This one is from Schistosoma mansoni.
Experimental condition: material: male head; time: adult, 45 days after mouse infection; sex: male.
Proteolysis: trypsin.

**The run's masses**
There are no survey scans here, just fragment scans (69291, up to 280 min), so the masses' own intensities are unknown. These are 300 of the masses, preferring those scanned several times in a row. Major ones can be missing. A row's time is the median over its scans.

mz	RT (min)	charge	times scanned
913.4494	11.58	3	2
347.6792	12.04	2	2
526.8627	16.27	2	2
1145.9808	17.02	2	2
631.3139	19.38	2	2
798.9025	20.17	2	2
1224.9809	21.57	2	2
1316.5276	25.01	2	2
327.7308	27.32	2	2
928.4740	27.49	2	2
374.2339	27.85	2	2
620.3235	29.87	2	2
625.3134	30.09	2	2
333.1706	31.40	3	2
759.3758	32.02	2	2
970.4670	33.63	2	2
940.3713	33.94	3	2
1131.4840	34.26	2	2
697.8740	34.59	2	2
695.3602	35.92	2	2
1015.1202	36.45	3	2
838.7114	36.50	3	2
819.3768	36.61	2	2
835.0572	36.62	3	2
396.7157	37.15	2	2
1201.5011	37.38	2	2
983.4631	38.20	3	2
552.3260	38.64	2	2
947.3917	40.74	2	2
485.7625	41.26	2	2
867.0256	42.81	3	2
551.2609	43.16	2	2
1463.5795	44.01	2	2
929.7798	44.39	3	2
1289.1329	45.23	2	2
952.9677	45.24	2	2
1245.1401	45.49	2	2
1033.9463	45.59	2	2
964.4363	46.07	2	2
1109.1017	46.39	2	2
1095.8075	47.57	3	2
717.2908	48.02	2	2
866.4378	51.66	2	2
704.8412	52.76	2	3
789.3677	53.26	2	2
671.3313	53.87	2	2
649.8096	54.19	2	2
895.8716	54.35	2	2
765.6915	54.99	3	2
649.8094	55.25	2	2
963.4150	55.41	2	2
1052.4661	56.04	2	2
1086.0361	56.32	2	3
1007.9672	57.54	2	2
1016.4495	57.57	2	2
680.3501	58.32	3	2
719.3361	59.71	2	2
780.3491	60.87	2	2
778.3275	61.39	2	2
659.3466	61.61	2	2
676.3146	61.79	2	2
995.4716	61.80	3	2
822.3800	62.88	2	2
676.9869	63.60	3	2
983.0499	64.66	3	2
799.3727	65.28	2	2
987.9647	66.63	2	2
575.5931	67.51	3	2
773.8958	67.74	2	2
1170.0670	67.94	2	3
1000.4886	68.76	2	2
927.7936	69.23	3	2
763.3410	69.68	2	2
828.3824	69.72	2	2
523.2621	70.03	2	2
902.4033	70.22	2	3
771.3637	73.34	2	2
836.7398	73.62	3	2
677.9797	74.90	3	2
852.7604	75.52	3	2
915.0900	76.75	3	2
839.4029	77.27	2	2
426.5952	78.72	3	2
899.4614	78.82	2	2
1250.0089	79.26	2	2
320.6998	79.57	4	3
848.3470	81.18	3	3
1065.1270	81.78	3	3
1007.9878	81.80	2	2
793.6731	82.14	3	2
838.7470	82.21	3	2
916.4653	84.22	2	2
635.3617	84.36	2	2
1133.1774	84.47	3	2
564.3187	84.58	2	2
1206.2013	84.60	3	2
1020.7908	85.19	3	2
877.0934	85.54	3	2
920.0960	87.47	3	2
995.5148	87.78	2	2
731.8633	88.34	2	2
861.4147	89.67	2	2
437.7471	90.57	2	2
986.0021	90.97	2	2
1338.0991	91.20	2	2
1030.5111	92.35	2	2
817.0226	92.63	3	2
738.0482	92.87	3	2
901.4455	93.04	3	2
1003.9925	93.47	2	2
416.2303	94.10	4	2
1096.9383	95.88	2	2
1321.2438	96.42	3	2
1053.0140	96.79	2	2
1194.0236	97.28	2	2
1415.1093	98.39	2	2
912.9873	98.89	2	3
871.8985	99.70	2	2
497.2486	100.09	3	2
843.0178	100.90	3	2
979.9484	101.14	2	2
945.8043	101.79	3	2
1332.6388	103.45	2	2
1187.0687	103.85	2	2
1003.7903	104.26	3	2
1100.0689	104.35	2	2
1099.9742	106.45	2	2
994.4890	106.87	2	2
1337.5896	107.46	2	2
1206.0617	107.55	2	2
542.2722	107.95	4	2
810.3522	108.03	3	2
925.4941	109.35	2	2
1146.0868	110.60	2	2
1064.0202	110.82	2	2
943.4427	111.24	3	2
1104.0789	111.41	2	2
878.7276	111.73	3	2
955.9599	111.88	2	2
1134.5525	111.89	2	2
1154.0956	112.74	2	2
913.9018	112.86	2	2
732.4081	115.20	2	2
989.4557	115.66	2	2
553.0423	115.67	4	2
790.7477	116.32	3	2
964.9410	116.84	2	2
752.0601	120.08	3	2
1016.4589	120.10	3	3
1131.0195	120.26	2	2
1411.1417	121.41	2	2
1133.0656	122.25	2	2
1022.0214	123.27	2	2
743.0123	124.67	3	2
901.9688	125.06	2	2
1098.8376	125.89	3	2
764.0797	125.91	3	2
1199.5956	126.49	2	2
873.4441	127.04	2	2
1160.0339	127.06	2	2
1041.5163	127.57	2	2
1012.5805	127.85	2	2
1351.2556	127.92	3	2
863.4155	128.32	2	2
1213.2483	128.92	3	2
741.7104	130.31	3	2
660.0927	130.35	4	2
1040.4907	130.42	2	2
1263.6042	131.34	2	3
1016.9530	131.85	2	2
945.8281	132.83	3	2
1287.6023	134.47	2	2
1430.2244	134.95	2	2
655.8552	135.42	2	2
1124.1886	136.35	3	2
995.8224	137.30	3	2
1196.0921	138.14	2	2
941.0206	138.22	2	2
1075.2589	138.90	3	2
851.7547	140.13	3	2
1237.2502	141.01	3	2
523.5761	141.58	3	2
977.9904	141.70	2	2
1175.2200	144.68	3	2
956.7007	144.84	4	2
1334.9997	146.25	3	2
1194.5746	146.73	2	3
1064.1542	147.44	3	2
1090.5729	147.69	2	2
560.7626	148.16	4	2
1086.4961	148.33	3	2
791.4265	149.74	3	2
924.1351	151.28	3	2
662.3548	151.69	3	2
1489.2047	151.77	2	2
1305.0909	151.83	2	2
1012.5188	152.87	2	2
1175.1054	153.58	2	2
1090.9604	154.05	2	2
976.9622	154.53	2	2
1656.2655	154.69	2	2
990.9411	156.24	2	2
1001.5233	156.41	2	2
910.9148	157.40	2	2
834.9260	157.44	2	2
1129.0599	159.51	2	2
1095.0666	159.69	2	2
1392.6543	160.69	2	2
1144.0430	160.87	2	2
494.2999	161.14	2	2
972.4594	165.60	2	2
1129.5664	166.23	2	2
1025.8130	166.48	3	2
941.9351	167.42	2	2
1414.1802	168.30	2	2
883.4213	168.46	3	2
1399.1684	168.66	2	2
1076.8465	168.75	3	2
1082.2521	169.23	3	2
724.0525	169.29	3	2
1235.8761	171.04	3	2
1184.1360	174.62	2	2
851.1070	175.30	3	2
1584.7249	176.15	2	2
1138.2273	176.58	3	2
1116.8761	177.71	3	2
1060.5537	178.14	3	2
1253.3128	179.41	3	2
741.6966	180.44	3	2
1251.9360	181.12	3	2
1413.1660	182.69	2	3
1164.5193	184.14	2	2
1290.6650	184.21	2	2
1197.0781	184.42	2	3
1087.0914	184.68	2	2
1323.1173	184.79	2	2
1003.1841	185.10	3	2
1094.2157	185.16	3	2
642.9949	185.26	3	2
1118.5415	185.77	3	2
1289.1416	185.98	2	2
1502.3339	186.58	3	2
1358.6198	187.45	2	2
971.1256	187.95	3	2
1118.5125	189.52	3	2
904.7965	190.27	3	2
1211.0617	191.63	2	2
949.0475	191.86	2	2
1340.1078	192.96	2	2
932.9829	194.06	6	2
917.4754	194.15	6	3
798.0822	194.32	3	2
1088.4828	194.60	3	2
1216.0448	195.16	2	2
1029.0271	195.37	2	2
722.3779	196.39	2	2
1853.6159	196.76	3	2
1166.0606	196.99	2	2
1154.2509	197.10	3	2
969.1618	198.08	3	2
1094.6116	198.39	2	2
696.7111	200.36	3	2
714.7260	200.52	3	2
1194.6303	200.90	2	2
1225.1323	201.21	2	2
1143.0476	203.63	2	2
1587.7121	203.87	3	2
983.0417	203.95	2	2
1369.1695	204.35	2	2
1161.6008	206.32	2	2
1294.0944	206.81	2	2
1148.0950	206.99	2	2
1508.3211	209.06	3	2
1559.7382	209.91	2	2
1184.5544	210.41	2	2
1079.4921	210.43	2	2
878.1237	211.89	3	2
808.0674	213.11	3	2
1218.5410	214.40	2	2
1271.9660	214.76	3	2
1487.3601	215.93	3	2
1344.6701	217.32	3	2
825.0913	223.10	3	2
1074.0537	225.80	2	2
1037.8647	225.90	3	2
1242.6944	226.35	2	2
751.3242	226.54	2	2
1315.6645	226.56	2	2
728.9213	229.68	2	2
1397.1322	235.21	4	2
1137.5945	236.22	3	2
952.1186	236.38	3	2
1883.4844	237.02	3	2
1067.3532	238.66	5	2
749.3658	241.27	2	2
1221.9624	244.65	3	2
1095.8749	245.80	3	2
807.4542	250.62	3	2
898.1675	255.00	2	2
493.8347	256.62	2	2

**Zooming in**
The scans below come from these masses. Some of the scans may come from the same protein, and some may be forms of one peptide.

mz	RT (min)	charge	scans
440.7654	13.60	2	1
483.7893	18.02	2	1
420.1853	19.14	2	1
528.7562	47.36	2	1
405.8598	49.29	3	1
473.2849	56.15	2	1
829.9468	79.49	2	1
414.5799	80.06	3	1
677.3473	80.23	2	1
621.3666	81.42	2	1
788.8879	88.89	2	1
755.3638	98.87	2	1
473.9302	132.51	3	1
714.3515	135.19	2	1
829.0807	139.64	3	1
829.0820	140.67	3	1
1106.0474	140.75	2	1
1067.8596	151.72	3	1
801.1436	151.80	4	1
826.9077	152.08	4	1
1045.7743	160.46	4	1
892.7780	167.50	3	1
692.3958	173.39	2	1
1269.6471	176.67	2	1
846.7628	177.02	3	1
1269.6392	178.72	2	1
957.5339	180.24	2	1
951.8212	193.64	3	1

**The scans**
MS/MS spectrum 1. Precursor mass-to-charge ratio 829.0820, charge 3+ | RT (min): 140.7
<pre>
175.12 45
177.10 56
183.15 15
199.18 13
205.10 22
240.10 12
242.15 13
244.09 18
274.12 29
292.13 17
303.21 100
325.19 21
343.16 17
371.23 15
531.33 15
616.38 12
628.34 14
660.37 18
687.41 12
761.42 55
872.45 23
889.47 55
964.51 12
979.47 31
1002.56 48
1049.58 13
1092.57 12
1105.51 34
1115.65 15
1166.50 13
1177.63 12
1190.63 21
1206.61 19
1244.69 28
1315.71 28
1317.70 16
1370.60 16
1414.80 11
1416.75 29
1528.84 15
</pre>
Top candidate: GFSADGVEGHNVAELLQTELDKR
Confidence: 99%
What each peak is:
303.21 y2
177.10 a2
889.47 y7
761.42 y6
1002.56 y8
175.12 y1
274.12 b3-H2O
1315.71 y11
1244.69 y10
872.45 y7-NH3
205.10 b2
244.09 int(ADG)
660.37 y5
292.13 b3
343.16 int(ADGV)
1370.60 b14
1528.84 y13
531.33 y4
1115.65 y9
242.15 int(LQ)
1414.80 y12

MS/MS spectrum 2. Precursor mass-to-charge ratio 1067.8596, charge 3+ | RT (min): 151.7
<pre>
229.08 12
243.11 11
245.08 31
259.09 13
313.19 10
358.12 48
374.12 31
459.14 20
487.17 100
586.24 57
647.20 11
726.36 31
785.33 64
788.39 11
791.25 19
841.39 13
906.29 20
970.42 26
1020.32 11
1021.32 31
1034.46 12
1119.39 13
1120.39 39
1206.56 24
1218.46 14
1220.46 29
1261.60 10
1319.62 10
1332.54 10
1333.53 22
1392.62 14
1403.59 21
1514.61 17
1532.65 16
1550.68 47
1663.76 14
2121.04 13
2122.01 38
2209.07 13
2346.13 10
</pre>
Top candidate: GGGALSAVAATHSPITFIGTGEHVEDFEQFR
Confidence: 90%
What each peak is:
1550.68 y13
2122.01 y18
726.36 y5
970.42 y7
1206.56 y9
1532.65 y13-H2O
1663.76 y14
1392.62 y11
841.39 y6
2209.07 y19
243.11 b4
2346.13 y20
313.19 int(AVAA)

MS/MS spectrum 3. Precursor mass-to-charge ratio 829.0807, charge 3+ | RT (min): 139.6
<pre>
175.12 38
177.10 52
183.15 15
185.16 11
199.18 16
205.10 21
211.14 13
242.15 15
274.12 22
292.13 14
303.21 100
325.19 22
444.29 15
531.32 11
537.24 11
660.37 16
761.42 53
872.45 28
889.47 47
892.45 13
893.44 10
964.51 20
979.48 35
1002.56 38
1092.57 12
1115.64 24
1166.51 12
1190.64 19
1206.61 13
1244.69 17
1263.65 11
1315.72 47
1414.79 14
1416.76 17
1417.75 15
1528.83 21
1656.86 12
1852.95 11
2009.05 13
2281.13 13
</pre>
Same precursor as scan 1. The peaks in common include that scan's y6, y7, y8, y9, y10, y11, y12 and y13.
Top candidate: GFSADGVEGHNVAELLQTELDKR
Confidence: 99%
What each peak is:
303.21 y2
761.42 y6
177.10 a2
1315.72 y11
889.47 y7
1002.56 y8
175.12 y1
872.45 y7-NH3
1115.64 y9
274.12 b3-H2O
1528.83 y13
205.10 b2
1244.69 y10
660.37 y5
242.15 int(LQ)
292.13 b3
1414.79 y12
2281.13 y21
531.32 y4

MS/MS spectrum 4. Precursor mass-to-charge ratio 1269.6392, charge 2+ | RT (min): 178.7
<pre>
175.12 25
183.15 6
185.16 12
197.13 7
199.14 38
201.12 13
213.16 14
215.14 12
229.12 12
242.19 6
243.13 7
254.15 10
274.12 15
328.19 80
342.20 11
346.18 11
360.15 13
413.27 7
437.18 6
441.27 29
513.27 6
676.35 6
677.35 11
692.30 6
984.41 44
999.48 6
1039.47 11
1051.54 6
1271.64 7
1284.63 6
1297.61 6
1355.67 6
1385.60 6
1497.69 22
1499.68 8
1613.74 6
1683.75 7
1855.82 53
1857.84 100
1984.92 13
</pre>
Top candidate: VVEILKPFDLSVVDYEEIC(+57.02)DR
Confidence: 90%
What each peak is:
328.19 b3
984.41 y7
199.14 b2
441.27 b4
1497.69 y12
1984.92 y16
360.15 int(PFD)
342.20 int(VEI)
413.27 a4
692.30 y5

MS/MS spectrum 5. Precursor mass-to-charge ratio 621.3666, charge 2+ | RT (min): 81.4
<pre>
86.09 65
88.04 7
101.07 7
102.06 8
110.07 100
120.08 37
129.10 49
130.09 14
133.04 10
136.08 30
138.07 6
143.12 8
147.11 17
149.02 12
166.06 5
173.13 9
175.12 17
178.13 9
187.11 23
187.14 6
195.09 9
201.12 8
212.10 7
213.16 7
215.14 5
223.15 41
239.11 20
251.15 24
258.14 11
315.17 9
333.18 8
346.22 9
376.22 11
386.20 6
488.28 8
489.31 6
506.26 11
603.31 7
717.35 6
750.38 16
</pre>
Top candidate: HIIVYLVEQK
Confidence: 60%
What each peak is:
110.07 H immonium
86.09 L/I immonium
129.10 y1-H2O
223.15 a2
136.08 Y immonium
251.15 b2
147.11 y1
130.09 y1-NH3
376.22 int(IVY)
258.14 y2-NH3
346.22 b3-H2O
102.06 E immonium
101.07 Q immonium
213.16 int(IV)
386.20 y3-H2O
489.31 int(IIVY)

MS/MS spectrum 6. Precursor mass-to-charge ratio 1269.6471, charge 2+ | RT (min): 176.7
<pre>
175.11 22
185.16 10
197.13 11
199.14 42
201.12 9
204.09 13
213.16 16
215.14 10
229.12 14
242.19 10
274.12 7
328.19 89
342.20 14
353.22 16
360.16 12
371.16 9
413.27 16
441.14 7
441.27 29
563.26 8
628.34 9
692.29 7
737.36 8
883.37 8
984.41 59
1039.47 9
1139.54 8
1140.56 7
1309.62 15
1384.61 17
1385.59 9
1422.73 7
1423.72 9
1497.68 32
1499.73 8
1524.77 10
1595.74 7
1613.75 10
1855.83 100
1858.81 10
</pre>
Same precursor as scan 4, but 2 min earlier. The peaks in common include that scan's b2, b3, b4, y5, y7 and y12.
Top candidate: VVEILKPFDLSVVDYEEIC(+57.02)DR
Confidence: 90%
What each peak is:
328.19 b3
984.41 y7
199.14 b2
1497.68 y12
441.27 b4
1384.61 y11
413.27 a4
342.20 int(VEI)
360.16 int(PFD)
563.26 y4
692.29 y5

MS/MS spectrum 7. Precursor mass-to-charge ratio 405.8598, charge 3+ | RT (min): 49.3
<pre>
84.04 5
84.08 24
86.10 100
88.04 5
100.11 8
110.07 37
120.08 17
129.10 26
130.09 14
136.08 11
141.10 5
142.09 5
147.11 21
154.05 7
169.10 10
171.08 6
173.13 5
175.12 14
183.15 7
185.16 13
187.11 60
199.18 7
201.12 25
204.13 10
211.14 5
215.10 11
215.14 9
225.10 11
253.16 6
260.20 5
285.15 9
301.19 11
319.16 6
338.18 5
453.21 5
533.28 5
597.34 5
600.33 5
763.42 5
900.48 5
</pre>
Top candidate: SM(+15.99)DIDSLHPGK
Confidence: 90%
What each peak is:
86.10 L/I immonium
187.11 y2-NH3
110.07 H immonium
129.10 y1-H2O
201.12 int(SL)
84.08 K-NH3 immonium
147.11 y1
130.09 y1-NH3
301.19 y3
204.13 y2
171.08 b2-CH4SO
173.13 int(SL-CO)
338.18 int(SLH)
88.04 D immonium
453.21 int(DSLH)

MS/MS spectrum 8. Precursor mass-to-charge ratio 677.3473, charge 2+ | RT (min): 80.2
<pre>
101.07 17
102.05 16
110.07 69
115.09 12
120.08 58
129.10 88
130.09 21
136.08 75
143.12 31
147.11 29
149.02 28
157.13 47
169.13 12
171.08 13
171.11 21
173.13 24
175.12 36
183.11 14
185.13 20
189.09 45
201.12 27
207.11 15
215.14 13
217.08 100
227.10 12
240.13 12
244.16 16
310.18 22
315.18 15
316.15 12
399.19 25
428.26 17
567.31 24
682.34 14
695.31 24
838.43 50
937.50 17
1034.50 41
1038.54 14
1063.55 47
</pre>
Top candidate: SEVTVGVDGSLYK
Confidence: 99%
What each peak is:
217.08 b2
129.10 y1-H2O
136.08 Y immonium
838.43 y8
189.09 a2
147.11 y1
399.19 b4-H2O
567.31 y5
310.18 y2
130.09 y1-NH3
937.50 y9
102.05 E immonium
682.34 y6
1038.54 y10
316.15 b3

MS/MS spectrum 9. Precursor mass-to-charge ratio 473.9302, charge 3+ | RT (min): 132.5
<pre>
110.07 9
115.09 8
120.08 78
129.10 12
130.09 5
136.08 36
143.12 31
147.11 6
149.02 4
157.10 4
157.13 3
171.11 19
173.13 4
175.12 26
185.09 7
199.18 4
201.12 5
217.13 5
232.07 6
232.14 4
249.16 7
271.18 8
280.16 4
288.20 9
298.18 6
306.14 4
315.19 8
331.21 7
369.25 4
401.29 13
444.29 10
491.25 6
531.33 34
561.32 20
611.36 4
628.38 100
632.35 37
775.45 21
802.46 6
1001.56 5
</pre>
Top candidate: AAYLAGAGIAC(+57.02)ILR
Confidence: 99%
What each peak is:
632.35 y5
136.08 Y immonium
175.12 y1
561.32 y4
401.29 y3
288.20 y2
271.18 y2-NH3
115.09 a2
802.46 y7
1001.56 y10
306.14 b3

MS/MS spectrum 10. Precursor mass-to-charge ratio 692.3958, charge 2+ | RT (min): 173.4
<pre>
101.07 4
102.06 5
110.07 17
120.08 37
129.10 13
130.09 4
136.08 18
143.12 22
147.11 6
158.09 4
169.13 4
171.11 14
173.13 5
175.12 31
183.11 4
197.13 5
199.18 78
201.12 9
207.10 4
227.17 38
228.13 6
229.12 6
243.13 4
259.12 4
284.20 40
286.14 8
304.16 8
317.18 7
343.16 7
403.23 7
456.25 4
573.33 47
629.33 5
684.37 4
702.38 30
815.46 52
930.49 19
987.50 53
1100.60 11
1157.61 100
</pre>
Top candidate: LLGLGDLEGLVER
Confidence: 99%
What each peak is:
1157.61 y11
199.18 a2
987.50 y9
815.46 y7
573.33 y5
284.20 b3
227.17 b2
175.12 y1
702.38 y6
143.12 int(LG-CO)
930.49 y8
171.11 int(LG)
1100.60 y10
201.12 int(DL-CO)
286.14 int(LGD)
304.16 y2
403.23 y3
343.16 int(GLGD)
229.12 int(DL)
228.13 int(GLG)
102.06 E immonium
158.09 y1-NH3
684.37 y6-H2O
243.13 int(LE)

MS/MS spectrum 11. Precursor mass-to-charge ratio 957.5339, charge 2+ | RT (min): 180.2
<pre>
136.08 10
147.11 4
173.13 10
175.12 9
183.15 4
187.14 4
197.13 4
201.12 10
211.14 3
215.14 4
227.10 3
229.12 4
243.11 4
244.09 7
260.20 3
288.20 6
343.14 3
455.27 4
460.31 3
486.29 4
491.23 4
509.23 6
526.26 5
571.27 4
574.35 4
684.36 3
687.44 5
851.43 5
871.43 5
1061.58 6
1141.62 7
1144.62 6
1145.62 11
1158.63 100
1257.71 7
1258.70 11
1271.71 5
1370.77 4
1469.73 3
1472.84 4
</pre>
Top candidate: SLGNATIINEDVLNSLLK
Confidence: 99%
What each peak is:
173.13 a2
201.12 b2
1257.71 y11
1144.62 y10
526.26 b6-H2O
687.44 y6
1370.77 y12
574.35 y5
147.11 y1
243.11 int(GNA)
260.20 y2
460.31 y4

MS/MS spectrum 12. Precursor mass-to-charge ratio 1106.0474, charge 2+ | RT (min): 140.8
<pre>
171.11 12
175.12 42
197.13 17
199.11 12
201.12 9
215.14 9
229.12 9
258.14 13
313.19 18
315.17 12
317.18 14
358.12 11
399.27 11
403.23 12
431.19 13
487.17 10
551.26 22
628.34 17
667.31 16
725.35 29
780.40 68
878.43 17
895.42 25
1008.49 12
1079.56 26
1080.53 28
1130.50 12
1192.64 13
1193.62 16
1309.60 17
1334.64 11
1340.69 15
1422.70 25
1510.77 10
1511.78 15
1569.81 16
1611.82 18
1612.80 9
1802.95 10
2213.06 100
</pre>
Top candidate: TPNGTETGNFLALDLGGTNYR
Confidence: 90%
What each peak is:
780.40 y7
175.12 y1
1079.56 y10
895.42 y8
1611.82 y15
667.31 y6
1511.78 y14 iso1
1192.64 y11
199.11 b2
171.11 a2
1510.77 y14

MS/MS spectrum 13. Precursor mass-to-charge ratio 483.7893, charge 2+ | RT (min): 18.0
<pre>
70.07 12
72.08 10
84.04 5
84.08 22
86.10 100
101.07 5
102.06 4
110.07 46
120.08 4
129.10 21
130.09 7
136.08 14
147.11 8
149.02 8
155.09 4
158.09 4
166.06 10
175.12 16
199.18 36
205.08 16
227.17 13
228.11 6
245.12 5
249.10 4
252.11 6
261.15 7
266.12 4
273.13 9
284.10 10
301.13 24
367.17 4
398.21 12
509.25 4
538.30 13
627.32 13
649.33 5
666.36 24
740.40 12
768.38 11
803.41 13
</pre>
Top candidate: LLLTQHNK
Confidence: 99%
What each peak is:
86.10 L/I immonium
110.07 H immonium
199.18 a2
84.08 K-NH3 immonium
129.10 y1-H2O
227.17 b2
627.32 y5
740.40 y6
398.21 y3
147.11 y1
261.15 y2
130.09 y1-NH3
252.11 int(HN)
84.04 Q-NH3 immonium
101.07 Q immonium
509.25 y4-NH3
367.17 int(TQH)
266.12 int(QH)

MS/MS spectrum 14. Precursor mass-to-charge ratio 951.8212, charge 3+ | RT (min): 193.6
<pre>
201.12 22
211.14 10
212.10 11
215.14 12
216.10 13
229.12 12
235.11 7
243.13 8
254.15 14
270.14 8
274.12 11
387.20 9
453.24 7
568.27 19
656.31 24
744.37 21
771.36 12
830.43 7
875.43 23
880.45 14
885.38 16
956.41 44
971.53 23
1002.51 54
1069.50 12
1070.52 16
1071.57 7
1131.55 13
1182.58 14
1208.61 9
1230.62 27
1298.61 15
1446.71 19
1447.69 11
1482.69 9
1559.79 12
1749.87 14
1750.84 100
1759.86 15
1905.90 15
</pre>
Top candidate: IGSFSQVLSAIPGLGQDLLANDQESHR selected as M+1
Confidence: 85%
What each peak is:
956.41 y8
656.31 y5
875.43 y16²⁺
568.27 int(PGLGQD)
885.38 y7
1182.58 y10
1069.50 y9
1482.69 y13
387.20 b4-H2O
453.24 int(PGLGQ)

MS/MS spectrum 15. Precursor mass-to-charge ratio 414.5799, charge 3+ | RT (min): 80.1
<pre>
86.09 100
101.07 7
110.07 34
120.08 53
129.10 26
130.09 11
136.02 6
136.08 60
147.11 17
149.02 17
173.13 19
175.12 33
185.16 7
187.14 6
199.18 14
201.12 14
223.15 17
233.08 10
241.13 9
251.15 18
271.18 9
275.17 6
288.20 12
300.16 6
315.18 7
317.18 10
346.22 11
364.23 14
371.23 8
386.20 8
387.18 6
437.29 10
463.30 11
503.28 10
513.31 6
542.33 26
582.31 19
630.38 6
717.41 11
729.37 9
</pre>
Top candidate: HIIVYLVEQK
Confidence: 99%
What each peak is:
136.08 Y immonium
110.07 H immonium
129.10 y1-H2O
251.15 b2
147.11 y1
223.15 a2
364.23 b3
346.22 b3-H2O
130.09 y1-NH3
463.30 b4
503.28 y4
386.20 y3-H2O
101.07 Q immonium
387.18 y3-NH3
275.17 y2

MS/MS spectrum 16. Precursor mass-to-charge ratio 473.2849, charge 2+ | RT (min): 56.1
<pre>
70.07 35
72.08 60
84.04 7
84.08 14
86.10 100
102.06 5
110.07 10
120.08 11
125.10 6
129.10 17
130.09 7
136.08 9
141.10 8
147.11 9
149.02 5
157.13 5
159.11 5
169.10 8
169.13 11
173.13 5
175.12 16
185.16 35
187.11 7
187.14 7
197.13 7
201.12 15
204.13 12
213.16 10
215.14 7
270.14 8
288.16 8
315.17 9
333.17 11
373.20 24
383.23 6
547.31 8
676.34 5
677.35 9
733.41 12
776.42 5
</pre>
Top candidate: VLSVTLEGK
Confidence: 99%
What each peak is:
86.10 L/I immonium
72.08 V immonium
185.16 a2
129.10 y1-H2O
201.12 int(LS)
84.08 K-NH3 immonium
733.41 y7
204.13 y2
213.16 b2
315.17 y3-H2O
147.11 y1
547.31 y5
288.16 int(SVT)
270.14 int(SVT-H2O)
197.13 int(TL-H2O)
84.04 E-H2O immonium
187.11 y2-NH3
215.14 int(TL)
130.09 y1-NH3
187.14 int(TL-CO)
173.13 int(LS-CO)
102.06 E immonium

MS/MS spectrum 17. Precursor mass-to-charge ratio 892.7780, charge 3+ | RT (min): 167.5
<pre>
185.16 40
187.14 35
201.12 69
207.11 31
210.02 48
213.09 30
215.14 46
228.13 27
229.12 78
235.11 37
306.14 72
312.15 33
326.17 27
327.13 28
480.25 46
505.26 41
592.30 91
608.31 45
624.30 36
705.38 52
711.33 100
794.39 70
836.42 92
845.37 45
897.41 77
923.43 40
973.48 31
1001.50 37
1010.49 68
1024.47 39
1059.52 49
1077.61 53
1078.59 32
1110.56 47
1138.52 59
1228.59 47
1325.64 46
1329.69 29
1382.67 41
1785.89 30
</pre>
Top candidate: VELMDGVKEPEVVINTEWGAFGEK
Confidence: 90%
What each peak is:
229.12 b2
794.39 y7
201.12 a2
1138.52 y10
480.25 y4
608.31 y6
923.43 y8
1024.47 y9
1001.50 b9
326.17 int(PEV)

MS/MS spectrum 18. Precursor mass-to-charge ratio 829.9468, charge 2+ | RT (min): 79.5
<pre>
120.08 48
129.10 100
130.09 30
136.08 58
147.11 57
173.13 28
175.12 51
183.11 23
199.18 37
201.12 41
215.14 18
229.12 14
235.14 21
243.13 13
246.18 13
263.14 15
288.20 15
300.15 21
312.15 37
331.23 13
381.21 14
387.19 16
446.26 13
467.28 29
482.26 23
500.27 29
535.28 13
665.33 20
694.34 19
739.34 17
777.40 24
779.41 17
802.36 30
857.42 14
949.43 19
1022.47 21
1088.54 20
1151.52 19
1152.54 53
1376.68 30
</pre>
Top candidate: VTELKLDENEELVK
Confidence: 90%
What each peak is:
129.10 y1-H2O
147.11 y1
201.12 b2
312.15 b3-H2O
130.09 y1-NH3
173.13 a2
183.11 b2-H2O
1088.54 y9
246.18 y2

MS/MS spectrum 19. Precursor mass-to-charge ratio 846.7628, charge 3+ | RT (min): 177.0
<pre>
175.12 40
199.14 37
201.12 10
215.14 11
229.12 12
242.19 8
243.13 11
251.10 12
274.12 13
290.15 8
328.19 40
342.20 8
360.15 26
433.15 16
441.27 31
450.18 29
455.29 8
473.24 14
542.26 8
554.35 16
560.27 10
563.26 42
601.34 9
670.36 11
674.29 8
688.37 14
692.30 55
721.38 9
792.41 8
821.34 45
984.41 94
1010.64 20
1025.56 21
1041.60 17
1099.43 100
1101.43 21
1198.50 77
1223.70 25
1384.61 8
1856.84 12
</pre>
The same neutral mass as scan 4, at another charge, but 2 min earlier. Shared peaks include scan 4's b2, b3, b4, y5 and y7.
Top candidate: VVEILKPFDLSVVDYEEIC(+57.02)DR
Confidence: 99%
What each peak is:
1099.43 y8
984.41 y7
1198.50 y9
692.30 y5
821.34 y6
563.26 y4
328.19 b3
175.12 y1
199.14 b2
441.27 b4
450.18 y3
360.15 int(PFD)
1223.70 b11-H2O
1041.60 b9
554.35 b5
433.15 y3-NH3
473.24 int(PFDL)
274.12 int(IC(+57.02))
229.12 int(VE)
1856.84 y15
243.13 int(EI)
215.14 int(EI-CO)
560.27 int(PFDLS)
201.12 int(LS)
1384.61 y11
342.20 int(VEI)
455.29 int(VEIL)
674.29 y5-H2O
242.19 int(LK)
290.15 y2

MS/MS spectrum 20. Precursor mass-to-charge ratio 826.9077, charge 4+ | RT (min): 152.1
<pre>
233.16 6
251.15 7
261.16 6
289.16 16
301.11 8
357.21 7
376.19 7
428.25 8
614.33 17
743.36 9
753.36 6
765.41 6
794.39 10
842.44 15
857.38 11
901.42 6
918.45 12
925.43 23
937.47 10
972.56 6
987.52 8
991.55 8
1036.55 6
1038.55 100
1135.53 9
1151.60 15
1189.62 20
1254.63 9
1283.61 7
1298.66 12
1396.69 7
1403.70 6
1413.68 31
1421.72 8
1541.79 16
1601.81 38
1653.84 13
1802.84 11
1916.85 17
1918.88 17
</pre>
Top candidate: DPAHLLYNTHYM(+15.99)LTDDLHVPVVEPIDNR selected as M+1
Confidence: 85%
What each peak is:
1038.55 y9
1916.85 b16
614.33 y5
289.16 y2
842.44 y7
743.36 y6
901.42 b15²⁺

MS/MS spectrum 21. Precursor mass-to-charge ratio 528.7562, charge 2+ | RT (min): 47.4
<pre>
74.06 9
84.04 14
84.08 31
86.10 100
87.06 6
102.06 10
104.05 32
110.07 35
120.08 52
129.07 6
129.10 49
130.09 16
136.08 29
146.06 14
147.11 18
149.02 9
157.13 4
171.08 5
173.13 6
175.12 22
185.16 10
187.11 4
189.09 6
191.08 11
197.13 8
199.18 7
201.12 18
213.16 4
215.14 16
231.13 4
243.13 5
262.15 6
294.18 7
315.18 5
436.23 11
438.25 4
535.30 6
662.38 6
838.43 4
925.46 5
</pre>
Top candidate: MSGSGTELFK
Confidence: 90%
What each peak is:
86.10 L/I immonium
120.08 F immonium
129.10 y1-H2O
104.05 M immonium
84.08 K-NH3 immonium
147.11 y1
130.09 y1-NH3
84.04 E-H2O immonium
191.08 a2
102.06 E immonium
74.06 T immonium
294.18 y2
925.46 y9
838.43 y8

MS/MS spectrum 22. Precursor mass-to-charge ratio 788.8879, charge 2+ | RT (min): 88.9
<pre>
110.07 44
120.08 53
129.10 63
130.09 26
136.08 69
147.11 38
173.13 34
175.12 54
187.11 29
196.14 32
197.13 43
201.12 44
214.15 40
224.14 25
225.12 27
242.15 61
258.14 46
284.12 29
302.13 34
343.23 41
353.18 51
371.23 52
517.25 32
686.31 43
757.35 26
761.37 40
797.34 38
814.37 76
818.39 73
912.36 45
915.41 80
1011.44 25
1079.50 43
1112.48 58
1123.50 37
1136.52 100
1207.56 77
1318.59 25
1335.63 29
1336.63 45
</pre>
Top candidate: QLQAGGGFGPFGGGGGGR
Confidence: 90%
What each peak is:
1136.52 y14
1207.56 y15
818.39 y10
242.15 b2
175.12 y1
120.08 F immonium
353.18 b3-NH3
1336.63 y16 iso1
1079.50 y13
214.15 a2
761.37 y9
517.25 y7
1335.63 y16
225.12 b2-NH3
1318.59 y16-NH3
224.14 b2-H2O

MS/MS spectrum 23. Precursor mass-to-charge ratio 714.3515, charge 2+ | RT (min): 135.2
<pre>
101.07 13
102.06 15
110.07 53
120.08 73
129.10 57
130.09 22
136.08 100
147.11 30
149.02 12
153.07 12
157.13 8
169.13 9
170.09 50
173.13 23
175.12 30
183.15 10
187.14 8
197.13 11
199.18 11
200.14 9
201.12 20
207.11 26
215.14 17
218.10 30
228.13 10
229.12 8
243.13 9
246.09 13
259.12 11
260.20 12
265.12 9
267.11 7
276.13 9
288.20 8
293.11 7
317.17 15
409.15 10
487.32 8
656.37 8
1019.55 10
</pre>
Top candidate: NMYEQFQNILK
Confidence: 99%
What each peak is:
136.08 Y immonium
120.08 F immonium
129.10 y1-H2O
218.10 a2
147.11 y1
130.09 y1-NH3
102.06 E immonium
246.09 b2
260.20 y2
409.15 b3
1019.55 y8
487.32 y4

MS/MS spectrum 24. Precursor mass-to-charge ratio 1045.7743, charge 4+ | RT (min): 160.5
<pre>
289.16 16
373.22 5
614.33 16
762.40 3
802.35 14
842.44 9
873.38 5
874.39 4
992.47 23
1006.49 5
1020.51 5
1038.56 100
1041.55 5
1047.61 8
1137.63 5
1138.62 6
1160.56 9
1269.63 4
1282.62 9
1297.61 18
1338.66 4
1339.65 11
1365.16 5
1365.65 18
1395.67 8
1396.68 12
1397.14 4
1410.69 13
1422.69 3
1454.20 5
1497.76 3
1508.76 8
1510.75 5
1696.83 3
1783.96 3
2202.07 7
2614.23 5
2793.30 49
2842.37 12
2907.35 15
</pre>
Top candidate: YLTDVERDPAHLLYNTHYM(+15.99)LTDDLHVPVVEPIDNR
Confidence: 90%
What each peak is:
1038.56 y9
2793.30 b23
992.47 b8
1297.61 b11
614.33 y5
289.16 y2
1410.69 b12
2842.37 b24-CH4SO
1160.56 b10
842.44 y7
2202.07 b18
1510.75 y25²⁺
1137.63 y10
1269.63 a11
1397.14 b23²⁺
762.40 b13²⁺

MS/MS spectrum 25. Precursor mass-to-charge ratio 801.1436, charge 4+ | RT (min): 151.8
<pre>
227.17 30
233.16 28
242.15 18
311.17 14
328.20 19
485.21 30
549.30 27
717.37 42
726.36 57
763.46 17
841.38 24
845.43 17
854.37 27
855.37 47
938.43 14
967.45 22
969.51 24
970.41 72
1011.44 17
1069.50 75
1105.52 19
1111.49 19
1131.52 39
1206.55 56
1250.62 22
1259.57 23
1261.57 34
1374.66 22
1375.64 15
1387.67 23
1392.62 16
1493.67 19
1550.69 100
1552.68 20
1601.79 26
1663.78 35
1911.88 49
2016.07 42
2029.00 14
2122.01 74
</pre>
The same neutral mass as scan 2, at another charge and at about the same time. Recurring here: scan 2's y5, y6, y9, y11, y13, y14 and y18.
Top candidate: GGGALSAVAATHSPITFIGTGEHVEDFEQFR
Confidence: 90%
What each peak is:
1550.69 y13
1069.50 y8
2122.01 y18
726.36 y5
1206.55 y9
1911.88 y16
1663.78 y14
841.38 y6
1493.67 y12
242.15 int(GAL)
1392.62 y11

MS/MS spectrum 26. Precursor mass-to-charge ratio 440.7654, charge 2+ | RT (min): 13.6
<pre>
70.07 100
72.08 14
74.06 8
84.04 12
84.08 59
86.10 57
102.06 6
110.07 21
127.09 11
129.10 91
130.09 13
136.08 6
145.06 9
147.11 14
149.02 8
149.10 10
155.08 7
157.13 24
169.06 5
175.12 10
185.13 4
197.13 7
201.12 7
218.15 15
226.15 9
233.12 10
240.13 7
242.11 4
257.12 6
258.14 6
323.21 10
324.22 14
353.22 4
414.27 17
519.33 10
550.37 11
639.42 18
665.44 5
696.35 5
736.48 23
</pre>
Top candidate: SGPPKPVKA
Confidence: 99%
What each peak is:
70.07 P immonium
84.08 K-NH3 immonium
736.48 y7
639.42 y6
414.27 y4
218.15 y2
72.08 V immonium
550.37 int(PKPVK)
519.33 int(PPKPV)
323.21 int(PPK)
145.06 b2
201.12 y2-NH3
242.11 b3

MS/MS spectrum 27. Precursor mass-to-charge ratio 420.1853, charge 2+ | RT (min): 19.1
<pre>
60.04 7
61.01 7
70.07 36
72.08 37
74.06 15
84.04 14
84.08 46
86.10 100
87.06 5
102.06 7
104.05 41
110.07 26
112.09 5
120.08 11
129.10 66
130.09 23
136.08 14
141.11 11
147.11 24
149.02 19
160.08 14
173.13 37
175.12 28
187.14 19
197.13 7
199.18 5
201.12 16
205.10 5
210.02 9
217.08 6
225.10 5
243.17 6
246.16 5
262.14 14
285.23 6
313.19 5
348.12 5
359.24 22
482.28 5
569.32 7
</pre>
Top candidate: MTDMVDK
Confidence: 95%
What each peak is:
129.10 y1-H2O
84.08 K-NH3 immonium
104.05 M immonium
72.08 V immonium
147.11 y1
130.09 y1-NH3
74.06 T immonium
262.14 y2
348.12 b3
205.10 a2

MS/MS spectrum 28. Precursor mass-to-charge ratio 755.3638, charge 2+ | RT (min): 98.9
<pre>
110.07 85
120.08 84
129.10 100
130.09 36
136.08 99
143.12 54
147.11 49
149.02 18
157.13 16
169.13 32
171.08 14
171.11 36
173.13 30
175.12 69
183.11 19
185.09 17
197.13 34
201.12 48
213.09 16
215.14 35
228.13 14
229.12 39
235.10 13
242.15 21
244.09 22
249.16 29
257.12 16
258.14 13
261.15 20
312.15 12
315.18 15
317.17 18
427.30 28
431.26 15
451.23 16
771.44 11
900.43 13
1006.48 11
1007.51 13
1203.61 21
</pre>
Top candidate: AVIDFDEM(+15.99)AAGLNK
Confidence: 90%
What each peak is:
129.10 y1-H2O
120.08 F immonium
143.12 a2
147.11 y1
130.09 y1-NH3
171.11 b2
242.15 int(AGL)
261.15 y2
431.26 y4

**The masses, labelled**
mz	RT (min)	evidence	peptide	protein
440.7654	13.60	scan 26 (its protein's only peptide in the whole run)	SGPPKPVKA	RPL37 (rests on one peptide)
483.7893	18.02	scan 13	LLLTQHNK	Signal recognition particle 54 kDa protein (G4VKV4)
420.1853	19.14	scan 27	MTDMVDK	Hexokinase (Q26609)
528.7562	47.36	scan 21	MSGSGTELFK	Hexokinase (Q26609)
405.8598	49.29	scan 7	SM(+15.99)DIDSLHPGK	Hexokinase (Q26609)
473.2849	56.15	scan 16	VLSVTLEGK	Hexokinase (Q26609)
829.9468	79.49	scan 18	VTELKLDENEELVK	Signal recognition particle 54 kDa protein (G4VKV4)
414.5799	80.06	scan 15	HIIVYLVEQK	Hexokinase (Q26609)
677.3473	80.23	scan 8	SEVTVGVDGSLYK	Hexokinase (Q26609)
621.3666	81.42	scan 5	HIIVYLVEQK (uncertain)	Hexokinase (Q26609), if the peptide is right
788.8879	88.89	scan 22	QLQAGGGFGPFGGGGGGR	Signal recognition particle 54 kDa protein (G4VKV4)
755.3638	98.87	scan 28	AVIDFDEM(+15.99)AAGLNK	Signal recognition particle 54 kDa protein (G4VKV4)
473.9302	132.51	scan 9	AAYLAGAGIAC(+57.02)ILR	Hexokinase (Q26609)
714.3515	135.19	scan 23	NMYEQFQNILK	Signal recognition particle 54 kDa protein (G4VKV4)
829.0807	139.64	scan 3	GFSADGVEGHNVAELLQTELDKR	Hexokinase (Q26609)
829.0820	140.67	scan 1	GFSADGVEGHNVAELLQTELDKR	Hexokinase (Q26609)
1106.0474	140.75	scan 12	TPNGTETGNFLALDLGGTNYR	Hexokinase (Q26609)
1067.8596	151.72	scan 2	GGGALSAVAATHSPITFIGTGEHVEDFEQFR	Signal recognition particle 54 kDa protein (G4VKV4)
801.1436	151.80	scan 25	GGGALSAVAATHSPITFIGTGEHVEDFEQFR	Signal recognition particle 54 kDa protein (G4VKV4)
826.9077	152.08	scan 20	DPAHLLYNTHYM(+15.99)LTDDLHVPVVEPIDNR selected as M+1	Hexokinase (Q26609)
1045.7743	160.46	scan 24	YLTDVERDPAHLLYNTHYM(+15.99)LTDDLHVPVVEPIDNR	Hexokinase (Q26609)
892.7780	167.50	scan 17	VELMDGVKEPEVVINTEWGAFGEK	Hexokinase (Q26609)
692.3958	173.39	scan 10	LLGLGDLEGLVER	Signal recognition particle 54 kDa protein (G4VKV4)
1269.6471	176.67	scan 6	VVEILKPFDLSVVDYEEIC(+57.02)DR	Hexokinase (Q26609)
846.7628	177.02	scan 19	VVEILKPFDLSVVDYEEIC(+57.02)DR	Hexokinase (Q26609)
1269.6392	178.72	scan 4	VVEILKPFDLSVVDYEEIC(+57.02)DR	Hexokinase (Q26609)
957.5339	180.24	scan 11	SLGNATIINEDVLNSLLK	Signal recognition particle 54 kDa protein (G4VKV4)
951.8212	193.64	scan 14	IGSFSQVLSAIPGLGQDLLANDQESHR selected as M+1	Signal recognition particle 54 kDa protein (G4VKV4)

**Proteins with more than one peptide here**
- Scans 1, 3, 4, 6, 7, 8, 9, 12, 15, 16, 17, 19, 20, 21, 24 and 27: 13 peptides of Hexokinase (Q26609). These scans cover residues 12-32, 61-90, 108-117, 163-185, 233-256, 269-279, 297-306, 327-361, 374-387, 392-404 and 413-419 of its 451 residues. Scan 5 may belong here too.
- Scans 2, 10, 11, 13, 14, 18, 22, 23, 25 and 28: 9 peptides of Signal recognition particle 54 kDa protein (G4VKV4). These scans cover residues 16-33, 58-71, 256-286, 294-320, 331-368, 417-424 and 519-536 of its 538 residues.